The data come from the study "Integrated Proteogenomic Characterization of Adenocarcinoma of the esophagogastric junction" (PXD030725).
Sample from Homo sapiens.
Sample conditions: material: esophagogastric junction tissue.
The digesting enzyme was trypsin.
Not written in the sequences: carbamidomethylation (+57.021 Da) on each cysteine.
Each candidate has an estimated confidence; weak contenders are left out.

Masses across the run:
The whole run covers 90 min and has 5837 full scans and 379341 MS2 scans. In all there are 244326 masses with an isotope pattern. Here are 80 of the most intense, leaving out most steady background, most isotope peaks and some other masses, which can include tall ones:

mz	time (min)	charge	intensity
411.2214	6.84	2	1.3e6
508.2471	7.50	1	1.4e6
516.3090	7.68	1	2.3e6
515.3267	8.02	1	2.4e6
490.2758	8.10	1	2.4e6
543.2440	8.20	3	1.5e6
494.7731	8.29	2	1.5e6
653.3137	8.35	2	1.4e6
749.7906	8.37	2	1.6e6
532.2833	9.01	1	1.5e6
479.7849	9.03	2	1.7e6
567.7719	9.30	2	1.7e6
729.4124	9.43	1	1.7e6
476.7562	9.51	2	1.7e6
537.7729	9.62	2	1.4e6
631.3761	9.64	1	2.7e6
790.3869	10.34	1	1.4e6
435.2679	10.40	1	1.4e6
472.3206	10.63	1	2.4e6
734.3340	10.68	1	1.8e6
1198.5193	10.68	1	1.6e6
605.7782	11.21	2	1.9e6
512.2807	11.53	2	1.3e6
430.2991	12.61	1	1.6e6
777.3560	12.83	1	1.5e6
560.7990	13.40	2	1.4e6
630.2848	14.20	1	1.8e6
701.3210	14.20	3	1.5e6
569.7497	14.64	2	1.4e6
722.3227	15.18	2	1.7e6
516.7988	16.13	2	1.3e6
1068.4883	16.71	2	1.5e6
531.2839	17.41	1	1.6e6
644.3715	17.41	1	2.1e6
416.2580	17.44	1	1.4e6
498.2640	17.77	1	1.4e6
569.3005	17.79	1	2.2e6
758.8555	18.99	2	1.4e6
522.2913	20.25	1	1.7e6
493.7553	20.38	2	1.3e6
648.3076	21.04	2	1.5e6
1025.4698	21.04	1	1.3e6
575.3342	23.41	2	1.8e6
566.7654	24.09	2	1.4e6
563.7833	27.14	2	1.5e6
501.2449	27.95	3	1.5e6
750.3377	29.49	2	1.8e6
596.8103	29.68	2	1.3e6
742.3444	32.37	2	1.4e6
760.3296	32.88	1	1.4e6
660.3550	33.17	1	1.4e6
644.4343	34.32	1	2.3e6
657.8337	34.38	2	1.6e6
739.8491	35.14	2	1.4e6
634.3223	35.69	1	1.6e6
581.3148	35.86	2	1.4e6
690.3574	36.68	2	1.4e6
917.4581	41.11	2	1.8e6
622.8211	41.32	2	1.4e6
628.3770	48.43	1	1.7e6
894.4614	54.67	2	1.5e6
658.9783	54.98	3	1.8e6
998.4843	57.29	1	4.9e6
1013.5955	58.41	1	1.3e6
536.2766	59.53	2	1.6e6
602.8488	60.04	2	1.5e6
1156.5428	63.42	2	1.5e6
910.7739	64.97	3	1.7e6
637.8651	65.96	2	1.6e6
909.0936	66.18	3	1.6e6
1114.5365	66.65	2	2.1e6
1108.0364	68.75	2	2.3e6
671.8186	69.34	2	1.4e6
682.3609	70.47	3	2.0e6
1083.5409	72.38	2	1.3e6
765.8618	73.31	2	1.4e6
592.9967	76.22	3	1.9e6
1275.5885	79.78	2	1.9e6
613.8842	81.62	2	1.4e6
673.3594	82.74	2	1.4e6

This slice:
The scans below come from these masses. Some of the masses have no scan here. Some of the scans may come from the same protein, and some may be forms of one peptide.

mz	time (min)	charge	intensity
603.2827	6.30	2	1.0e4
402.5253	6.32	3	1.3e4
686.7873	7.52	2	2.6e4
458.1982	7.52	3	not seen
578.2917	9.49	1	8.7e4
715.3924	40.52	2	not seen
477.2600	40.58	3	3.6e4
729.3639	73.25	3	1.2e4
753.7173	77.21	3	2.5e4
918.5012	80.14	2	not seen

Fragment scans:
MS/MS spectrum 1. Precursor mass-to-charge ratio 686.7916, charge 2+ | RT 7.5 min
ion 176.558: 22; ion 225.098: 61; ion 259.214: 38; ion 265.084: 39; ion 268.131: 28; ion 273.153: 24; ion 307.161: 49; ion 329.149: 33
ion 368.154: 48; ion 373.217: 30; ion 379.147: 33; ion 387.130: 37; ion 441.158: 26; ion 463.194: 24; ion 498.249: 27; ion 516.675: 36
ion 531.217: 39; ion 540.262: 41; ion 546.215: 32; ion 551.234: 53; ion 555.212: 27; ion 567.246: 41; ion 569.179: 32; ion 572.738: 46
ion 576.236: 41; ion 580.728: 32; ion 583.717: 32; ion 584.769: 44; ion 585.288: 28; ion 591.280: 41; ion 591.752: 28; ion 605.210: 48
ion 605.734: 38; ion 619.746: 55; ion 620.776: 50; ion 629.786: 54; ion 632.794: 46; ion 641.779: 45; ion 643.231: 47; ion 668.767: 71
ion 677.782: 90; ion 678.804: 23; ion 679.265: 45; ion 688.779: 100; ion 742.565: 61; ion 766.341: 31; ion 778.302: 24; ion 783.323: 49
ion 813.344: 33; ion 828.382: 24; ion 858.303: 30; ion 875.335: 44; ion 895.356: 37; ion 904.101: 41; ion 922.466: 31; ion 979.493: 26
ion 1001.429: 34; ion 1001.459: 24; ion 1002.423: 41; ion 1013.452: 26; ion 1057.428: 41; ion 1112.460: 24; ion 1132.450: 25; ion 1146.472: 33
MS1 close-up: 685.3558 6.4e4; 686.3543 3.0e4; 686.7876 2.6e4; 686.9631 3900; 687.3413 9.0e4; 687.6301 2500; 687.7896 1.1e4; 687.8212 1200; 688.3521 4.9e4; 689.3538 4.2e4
Peak annotations: 463.19 y7-H2O²⁺; 498.25 y3; 585.29 y4; 620.78 y10-NH3²⁺; 643.23 b6-NH3; 677.78 precursor-H2O²⁺; 828.38 y6; 858.30 b8-NH3; 875.34 b8; 1112.46 y9-NH3
Leading candidate: DKEGDDQSHWR
P(correct): 90%
From: Carbonic anhydrase 9 (CA9, Q16790)

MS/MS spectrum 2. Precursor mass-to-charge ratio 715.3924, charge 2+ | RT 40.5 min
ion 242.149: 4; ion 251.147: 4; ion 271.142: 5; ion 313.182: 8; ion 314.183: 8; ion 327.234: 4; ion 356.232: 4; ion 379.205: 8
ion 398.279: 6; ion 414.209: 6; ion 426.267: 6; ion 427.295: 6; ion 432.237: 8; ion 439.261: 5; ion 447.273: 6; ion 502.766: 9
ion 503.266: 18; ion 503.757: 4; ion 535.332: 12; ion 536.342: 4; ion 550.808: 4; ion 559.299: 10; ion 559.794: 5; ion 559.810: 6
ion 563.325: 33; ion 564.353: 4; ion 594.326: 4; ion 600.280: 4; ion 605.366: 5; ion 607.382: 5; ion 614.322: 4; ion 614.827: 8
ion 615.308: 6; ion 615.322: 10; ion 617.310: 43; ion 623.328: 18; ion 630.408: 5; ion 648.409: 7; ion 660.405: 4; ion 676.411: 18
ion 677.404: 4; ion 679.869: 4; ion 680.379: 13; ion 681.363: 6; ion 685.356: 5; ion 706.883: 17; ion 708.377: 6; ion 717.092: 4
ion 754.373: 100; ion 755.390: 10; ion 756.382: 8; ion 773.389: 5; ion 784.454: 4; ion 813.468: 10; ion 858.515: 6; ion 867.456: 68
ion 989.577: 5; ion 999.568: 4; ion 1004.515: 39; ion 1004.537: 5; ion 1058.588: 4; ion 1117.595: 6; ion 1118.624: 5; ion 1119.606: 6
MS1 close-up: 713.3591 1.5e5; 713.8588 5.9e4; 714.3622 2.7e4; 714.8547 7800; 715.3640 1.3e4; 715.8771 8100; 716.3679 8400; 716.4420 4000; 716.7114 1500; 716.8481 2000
Peak annotations: 242.15 internal-LQ; 251.15 internal-LH; 313.18 b3; 379.21 internal-QLH; 414.21 y5-NH3; 426.27 b4; 502.77 y9²⁺; 535.33 a5; 559.30 y10²⁺; 563.33 b5; 600.28 y6-NH3; 614.83 y11-NH3²⁺; 617.31 y6; 623.33 y11²⁺; 676.41 b6; 679.87 y12²⁺; 706.88 precursor-NH3²⁺; 754.37 y7; 813.47 b7; 867.46 y8; 999.57 b8; 1004.52 y9; 1117.60 y10
Leading candidate: ALQLHLHWGAAGR
P(correct): 99%
From: Carbonic anhydrase 9 (CA9, Q16790)

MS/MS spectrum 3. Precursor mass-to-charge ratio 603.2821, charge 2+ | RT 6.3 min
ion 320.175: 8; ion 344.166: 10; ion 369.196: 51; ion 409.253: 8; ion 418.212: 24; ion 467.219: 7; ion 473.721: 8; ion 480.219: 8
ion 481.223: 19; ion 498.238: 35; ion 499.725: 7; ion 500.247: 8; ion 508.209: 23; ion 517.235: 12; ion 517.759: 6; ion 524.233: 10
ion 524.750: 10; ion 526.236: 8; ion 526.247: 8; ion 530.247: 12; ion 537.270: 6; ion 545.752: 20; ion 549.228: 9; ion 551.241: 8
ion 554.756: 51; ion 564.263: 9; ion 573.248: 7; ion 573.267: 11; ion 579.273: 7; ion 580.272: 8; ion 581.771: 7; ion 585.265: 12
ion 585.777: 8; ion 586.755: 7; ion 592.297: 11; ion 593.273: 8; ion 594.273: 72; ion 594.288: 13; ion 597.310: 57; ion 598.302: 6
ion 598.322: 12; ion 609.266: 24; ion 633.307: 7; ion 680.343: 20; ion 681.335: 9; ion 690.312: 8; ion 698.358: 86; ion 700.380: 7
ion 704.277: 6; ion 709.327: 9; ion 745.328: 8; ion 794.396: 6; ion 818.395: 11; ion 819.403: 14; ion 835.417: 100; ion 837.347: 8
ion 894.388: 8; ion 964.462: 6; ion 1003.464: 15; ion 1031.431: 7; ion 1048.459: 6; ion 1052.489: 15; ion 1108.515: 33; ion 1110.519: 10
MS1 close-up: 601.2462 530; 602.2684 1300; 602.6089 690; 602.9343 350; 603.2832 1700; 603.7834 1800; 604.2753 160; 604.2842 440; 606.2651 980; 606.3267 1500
Peak annotations: 369.20 y3; 418.21 y7²⁺; 473.72 y8-H2O²⁺; 480.22 a5; 481.22 y4-NH3; 498.24 y4; 508.21 b5; 517.24 y9-H2O²⁺; 526.25 y9²⁺; 545.75 y10-H2O²⁺; 554.76 y10²⁺; 580.27 y5-NH3; 594.29 precursor-H2O²⁺; 597.31 y5; 609.27 b6; 680.34 y6-H2O; 681.34 y6-NH3; 690.31 b7-H2O; 698.36 y6; 818.40 y7-NH3; 835.42 y7; 894.39 b9; 964.46 y8; 1108.52 y10
Leading candidate: PGSEHTVEGHR
P(correct): 99%
From: Carbonic anhydrase 9 (CA9, Q16790)

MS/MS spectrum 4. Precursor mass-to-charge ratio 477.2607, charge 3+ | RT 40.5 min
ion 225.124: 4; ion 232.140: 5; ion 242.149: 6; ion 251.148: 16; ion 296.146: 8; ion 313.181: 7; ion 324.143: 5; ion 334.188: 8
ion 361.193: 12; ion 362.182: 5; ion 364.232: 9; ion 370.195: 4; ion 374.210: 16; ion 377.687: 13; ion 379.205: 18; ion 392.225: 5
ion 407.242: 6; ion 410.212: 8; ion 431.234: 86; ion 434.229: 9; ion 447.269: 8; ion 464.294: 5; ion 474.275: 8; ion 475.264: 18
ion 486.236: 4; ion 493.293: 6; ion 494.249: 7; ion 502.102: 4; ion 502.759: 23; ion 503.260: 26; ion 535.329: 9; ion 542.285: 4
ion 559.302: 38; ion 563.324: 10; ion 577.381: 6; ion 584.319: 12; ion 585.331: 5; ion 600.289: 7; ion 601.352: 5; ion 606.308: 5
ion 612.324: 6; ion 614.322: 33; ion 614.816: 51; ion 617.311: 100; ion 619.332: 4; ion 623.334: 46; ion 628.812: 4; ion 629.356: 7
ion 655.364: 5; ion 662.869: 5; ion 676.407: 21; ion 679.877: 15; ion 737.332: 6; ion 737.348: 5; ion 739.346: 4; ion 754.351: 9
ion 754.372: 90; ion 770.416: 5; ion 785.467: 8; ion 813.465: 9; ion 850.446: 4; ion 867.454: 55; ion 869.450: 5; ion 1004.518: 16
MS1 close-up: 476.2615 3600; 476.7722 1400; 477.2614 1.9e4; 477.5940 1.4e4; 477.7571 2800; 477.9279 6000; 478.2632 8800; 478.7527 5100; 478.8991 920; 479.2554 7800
Same neutral mass as scan 2, at another charge and at about the same time. Recurring here: that scan's y6, y7, y8, y9, y9²⁺, y10²⁺, y11²⁺ and y12²⁺.
Peak annotations: 232.14 y2; 242.15 internal-LQ; 251.15 internal-LH; 296.15 internal-HW-CO; 313.18 b3; 324.14 internal-HW; 364.23 internal-LHL; 374.21 y4; 377.69 y7²⁺; 379.21 internal-QLH; 407.24 b7²⁺; 431.23 y5; 434.23 y8²⁺; 494.25 y9-NH3²⁺; 502.76 y9²⁺; 503.26 y9²⁺ 13C; 535.33 a5; 559.30 y10²⁺; 563.32 b5; 600.29 y6-NH3; 614.82 y11-NH3²⁺; 617.31 y6; 619.33 b12-H2O²⁺; 623.33 y11²⁺; 676.41 b6; 679.88 y12²⁺; 737.35 y7-NH3; 754.37 y7; 813.47 b7; 867.45 y8; 1004.52 y9
Leading candidate: ALQLHLHWGAAGR
P(correct): 99%
From: Carbonic anhydrase 9 (CA9, Q16790)

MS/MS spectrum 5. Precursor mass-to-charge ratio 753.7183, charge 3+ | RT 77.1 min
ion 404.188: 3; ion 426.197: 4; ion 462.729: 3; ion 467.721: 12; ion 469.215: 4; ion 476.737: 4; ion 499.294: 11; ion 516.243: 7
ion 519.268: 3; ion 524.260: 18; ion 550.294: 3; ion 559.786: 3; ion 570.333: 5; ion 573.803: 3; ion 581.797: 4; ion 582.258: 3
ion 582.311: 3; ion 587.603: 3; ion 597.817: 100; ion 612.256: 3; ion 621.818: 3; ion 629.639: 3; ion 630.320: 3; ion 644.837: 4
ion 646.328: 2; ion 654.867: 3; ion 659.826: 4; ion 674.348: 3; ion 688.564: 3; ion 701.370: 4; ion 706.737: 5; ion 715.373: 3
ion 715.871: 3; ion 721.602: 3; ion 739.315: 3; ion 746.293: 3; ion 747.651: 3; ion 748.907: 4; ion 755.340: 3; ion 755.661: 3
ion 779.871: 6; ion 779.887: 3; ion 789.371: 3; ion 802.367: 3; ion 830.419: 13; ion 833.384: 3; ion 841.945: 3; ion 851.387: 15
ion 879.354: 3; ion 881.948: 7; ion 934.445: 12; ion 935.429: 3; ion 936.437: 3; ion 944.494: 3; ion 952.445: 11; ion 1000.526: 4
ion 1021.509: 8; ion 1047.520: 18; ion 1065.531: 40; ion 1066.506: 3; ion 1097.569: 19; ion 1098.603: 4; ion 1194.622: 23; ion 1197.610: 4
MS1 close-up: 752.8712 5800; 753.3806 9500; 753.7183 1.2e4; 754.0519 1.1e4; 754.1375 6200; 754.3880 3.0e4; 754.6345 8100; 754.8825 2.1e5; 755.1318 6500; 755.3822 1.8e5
Peak annotations: 426.20 b8²⁺; 467.72 b9-H2O²⁺; 476.74 b9²⁺; 499.29 y5; 524.26 b10-H2O²⁺; 570.33 y6; 581.80 b11²⁺; 597.82 y12²⁺; 621.82 b12-NH3²⁺; 630.32 b12²⁺; 701.37 y7; 715.37 b14²⁺; 715.87 b14²⁺ 13C; 779.89 b15²⁺; 830.42 y8; 833.38 b8-H2O; 851.39 b8; 934.45 b9-H2O; 935.43 b9-NH3; 936.44 b9-NH3 13C; 952.45 b9; 1000.53 y10; 1047.52 b10-H2O; 1065.53 b10; 1097.57 y11; 1194.62 y12
Leading candidate: NN[+0.9840]GHSVQLTLPPGLEMALGPGR
P(correct): 65%
Other possibilities: N[+0.9840]NGHSVQLTLPPGLEMALGPGR [20%]; other [15%]
From: Carbonic anhydrase 9 (CA9, Q16790)

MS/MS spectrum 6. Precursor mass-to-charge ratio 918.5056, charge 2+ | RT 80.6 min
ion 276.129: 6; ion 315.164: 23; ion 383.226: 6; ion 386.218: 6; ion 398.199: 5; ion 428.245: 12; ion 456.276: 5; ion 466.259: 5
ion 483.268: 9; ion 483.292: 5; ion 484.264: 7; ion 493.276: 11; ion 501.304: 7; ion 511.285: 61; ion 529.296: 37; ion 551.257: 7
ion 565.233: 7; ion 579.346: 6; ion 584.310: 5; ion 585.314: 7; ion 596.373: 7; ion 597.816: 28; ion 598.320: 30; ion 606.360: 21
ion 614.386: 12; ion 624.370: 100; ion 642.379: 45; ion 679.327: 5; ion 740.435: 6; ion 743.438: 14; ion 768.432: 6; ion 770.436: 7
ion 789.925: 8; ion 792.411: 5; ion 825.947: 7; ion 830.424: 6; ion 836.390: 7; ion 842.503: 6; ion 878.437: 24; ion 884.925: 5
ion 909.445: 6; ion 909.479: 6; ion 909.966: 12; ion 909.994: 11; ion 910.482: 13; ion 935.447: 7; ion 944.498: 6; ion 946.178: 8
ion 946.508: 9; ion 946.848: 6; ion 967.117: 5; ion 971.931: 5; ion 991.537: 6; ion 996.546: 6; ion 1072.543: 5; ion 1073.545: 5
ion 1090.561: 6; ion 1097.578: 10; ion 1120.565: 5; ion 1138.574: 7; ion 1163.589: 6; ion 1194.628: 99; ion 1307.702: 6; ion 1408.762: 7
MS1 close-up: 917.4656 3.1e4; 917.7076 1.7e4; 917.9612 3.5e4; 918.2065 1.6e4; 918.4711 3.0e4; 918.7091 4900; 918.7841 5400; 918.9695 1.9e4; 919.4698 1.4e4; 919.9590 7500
Peak annotations: 315.16 b3; 386.22 y4; 428.25 b4; 501.30 a5; 511.29 b5-H2O; 529.30 b5; 597.82 y12²⁺; 598.32 y12²⁺ 13C; 614.39 a6; 624.37 b6-H2O; 642.38 b6; 830.42 y8; 909.99 precursor-NH3²⁺; 1097.58 y11; 1194.63 y12; 1307.70 y13; 1408.76 y14
Leading candidate: SVQLTLPPGLEMALGPGR
P(correct): 90%
From: Carbonic anhydrase 9 (CA9, Q16790)

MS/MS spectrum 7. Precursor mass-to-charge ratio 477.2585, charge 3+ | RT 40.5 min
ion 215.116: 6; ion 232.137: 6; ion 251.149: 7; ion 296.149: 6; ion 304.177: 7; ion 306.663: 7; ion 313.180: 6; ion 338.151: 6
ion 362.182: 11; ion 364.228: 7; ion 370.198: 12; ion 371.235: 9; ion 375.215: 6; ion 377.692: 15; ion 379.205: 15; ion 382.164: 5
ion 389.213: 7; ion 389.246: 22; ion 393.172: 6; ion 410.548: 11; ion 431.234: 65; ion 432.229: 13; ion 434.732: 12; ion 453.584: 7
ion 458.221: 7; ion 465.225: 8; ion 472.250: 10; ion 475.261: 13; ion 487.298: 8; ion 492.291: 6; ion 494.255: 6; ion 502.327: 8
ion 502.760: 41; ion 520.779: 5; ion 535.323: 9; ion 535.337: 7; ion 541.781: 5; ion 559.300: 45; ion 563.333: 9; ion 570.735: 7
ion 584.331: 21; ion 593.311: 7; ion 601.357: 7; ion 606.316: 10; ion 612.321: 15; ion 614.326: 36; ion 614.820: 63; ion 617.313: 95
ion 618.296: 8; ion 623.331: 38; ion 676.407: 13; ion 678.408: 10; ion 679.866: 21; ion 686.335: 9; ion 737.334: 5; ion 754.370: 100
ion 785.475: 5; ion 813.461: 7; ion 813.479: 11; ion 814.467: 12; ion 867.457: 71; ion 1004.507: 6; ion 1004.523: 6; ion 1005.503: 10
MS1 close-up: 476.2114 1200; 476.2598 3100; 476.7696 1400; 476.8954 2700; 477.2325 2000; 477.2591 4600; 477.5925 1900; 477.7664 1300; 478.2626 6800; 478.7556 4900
Same precursor as scan 4 and at about the same time. Shared peaks include that scan's y7, y7²⁺, y8, y9, y9²⁺, y10²⁺, y11²⁺ and y12²⁺.
Peak annotations: 215.12 y2-NH3; 232.14 y2; 251.15 internal-LH; 377.69 y7²⁺; 379.21 internal-QLH; 431.23 y5; 453.58 y12³⁺; 492.29 internal-LQLH; 494.26 y9-NH3²⁺; 502.76 y9²⁺; 535.34 a5; 559.30 y10²⁺; 563.33 b5; 614.82 y11-NH3²⁺; 617.31 y6; 623.33 y11²⁺; 676.41 b6; 679.87 y12²⁺; 737.33 y7-NH3; 754.37 y7; 785.48 a7; 813.48 b7; 867.46 y8; 1004.52 y9
Leading candidate: ALQLHLHWGAAGR
P(correct): 99%
From: Carbonic anhydrase 9 (CA9, Q16790)

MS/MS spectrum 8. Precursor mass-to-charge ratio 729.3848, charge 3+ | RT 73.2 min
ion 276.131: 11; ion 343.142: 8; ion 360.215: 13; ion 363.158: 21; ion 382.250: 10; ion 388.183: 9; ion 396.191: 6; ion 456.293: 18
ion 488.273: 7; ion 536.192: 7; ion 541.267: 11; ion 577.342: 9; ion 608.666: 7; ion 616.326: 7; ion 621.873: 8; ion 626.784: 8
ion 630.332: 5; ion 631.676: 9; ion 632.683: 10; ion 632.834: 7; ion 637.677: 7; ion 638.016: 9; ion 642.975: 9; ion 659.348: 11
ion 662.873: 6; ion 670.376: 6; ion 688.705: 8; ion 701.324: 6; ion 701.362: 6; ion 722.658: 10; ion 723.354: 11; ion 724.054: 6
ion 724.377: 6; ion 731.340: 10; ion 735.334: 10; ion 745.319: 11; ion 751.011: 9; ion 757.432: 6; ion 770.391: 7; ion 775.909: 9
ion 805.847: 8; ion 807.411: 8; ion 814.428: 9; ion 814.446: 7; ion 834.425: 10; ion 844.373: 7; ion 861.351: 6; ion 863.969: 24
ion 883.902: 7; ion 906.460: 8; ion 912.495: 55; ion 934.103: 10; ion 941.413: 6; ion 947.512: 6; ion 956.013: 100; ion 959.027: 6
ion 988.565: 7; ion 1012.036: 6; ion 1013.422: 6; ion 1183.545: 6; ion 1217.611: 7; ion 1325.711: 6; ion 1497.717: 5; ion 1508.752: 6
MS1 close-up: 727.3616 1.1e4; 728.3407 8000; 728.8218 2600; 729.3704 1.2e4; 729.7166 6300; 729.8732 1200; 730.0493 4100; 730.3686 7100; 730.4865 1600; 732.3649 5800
Peak annotations: 276.13 b2; 456.29 y4; 541.27 b5-H2O; 608.67 y16³⁺; 616.33 y5; 632.83 b11-NH3²⁺; 637.68 y17³⁺; 638.02 y17³⁺ 13C; 814.45 y14²⁺; 834.43 y7; 863.97 y15²⁺; 912.50 y16²⁺; 947.51 y17-NH3²⁺; 956.01 y17²⁺
Leading candidate: FQSPVDIRPQLAAFCPALR
P(correct): 90%
From: Carbonic anhydrase 9 (CA9, Q16790)

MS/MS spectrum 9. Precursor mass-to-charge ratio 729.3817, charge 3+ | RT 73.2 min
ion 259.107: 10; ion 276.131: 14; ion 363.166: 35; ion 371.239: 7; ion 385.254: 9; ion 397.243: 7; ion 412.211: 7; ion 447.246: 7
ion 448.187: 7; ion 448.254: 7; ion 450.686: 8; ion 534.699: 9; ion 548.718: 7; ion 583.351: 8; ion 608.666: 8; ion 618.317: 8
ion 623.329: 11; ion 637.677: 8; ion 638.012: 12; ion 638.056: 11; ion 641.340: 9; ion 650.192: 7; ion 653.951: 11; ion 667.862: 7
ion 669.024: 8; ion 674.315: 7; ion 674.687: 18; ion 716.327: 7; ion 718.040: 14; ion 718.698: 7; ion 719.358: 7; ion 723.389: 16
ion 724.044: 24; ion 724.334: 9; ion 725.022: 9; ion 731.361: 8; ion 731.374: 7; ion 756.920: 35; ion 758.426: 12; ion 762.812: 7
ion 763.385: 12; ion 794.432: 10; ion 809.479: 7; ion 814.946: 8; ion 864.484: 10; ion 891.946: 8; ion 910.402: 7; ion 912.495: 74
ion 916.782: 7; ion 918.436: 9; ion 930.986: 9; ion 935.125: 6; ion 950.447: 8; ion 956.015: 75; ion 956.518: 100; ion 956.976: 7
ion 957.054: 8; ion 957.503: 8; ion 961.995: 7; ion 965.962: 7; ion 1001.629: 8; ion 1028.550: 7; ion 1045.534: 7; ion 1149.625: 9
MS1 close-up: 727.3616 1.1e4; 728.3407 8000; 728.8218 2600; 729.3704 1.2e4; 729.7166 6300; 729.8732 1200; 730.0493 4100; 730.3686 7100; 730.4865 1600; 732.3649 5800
Same precursor as scan 8 and at about the same time. Recurring here: scan 8's b2, y16²⁺, y16³⁺, y17²⁺ and y17³⁺.
Peak annotations: 259.11 b2-NH3; 276.13 b2; 363.17 b3; 608.67 y16³⁺; 637.68 y17³⁺; 638.01 y17³⁺ 13C; 641.34 b11²⁺; 667.86 b12-H2O²⁺; 674.32 b6; 723.39 precursor-H2O³⁺; 756.92 y13²⁺; 763.39 y6; 912.50 y16²⁺; 956.02 y17²⁺; 956.52 y17²⁺ 13C
Leading candidate: FQSPVDIRPQLAAFCPALR
P(correct): 70%
Other possibilities: other [30%]
From: Carbonic anhydrase 9 (CA9, Q16790), if the peptide is right

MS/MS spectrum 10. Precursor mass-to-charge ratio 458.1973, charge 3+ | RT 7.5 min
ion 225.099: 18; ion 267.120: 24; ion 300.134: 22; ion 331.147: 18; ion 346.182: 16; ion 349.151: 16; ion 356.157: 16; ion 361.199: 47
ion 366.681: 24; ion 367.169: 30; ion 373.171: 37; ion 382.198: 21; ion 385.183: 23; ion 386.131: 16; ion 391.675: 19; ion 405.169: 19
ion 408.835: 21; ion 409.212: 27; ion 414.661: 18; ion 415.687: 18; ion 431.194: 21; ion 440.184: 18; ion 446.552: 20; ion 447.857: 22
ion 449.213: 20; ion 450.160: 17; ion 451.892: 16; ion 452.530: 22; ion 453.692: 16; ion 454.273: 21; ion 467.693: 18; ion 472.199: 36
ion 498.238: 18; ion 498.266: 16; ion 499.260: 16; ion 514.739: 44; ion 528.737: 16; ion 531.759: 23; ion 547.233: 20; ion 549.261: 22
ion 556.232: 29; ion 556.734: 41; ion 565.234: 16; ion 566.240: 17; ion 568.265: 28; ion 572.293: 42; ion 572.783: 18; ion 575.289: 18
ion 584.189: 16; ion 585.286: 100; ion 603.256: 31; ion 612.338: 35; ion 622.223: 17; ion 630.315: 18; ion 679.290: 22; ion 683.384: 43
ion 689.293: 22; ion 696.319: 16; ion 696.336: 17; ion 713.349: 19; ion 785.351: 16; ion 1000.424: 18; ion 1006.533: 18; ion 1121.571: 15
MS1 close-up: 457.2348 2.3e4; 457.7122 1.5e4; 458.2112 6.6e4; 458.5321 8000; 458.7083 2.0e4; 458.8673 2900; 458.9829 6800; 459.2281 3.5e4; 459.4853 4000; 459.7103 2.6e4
Peak annotations: 361.20 y2; 373.17 b3; 452.53 precursor-NH3³⁺; 472.20 y7²⁺; 498.27 y3; 556.23 y9-H2O²⁺; 556.73 y9-NH3²⁺; 565.23 y9²⁺; 568.27 y4-NH3; 585.29 y4; 696.32 y5-NH3; 713.35 y5; 1000.42 y8
Leading candidate: DKEGDDQSHWR
P(correct): 99%
From: Carbonic anhydrase 9 (CA9, Q16790)

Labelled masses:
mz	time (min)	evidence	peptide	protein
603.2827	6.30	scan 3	PGSEHTVEGHR	CA9
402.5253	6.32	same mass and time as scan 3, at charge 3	PGSEHTVEGHR	CA9
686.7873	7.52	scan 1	DKEGDDQSHWR	CA9
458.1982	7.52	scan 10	DKEGDDQSHWR	CA9
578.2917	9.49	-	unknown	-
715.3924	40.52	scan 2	ALQLHLHWGAAGR	CA9
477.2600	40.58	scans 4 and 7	ALQLHLHWGAAGR	CA9
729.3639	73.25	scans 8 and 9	FQSPVDIRPQLAAFCPALR	CA9
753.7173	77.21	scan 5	NN[+0.9840]GHSVQLTLPPGLEMALGPGR (site uncertain)	CA9
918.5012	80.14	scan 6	SVQLTLPPGLEMALGPGR	CA9

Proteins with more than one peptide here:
- Scans 1, 2, 3, 4, 5, 6, 7, 8 and 10: 6 peptides of Carbonic anhydrase 9 (CA9, Q16790). These scans cover residues 132-142, 160-178, 197-218 and 222-245 of its 459 residues. Scan 9 may belong here too.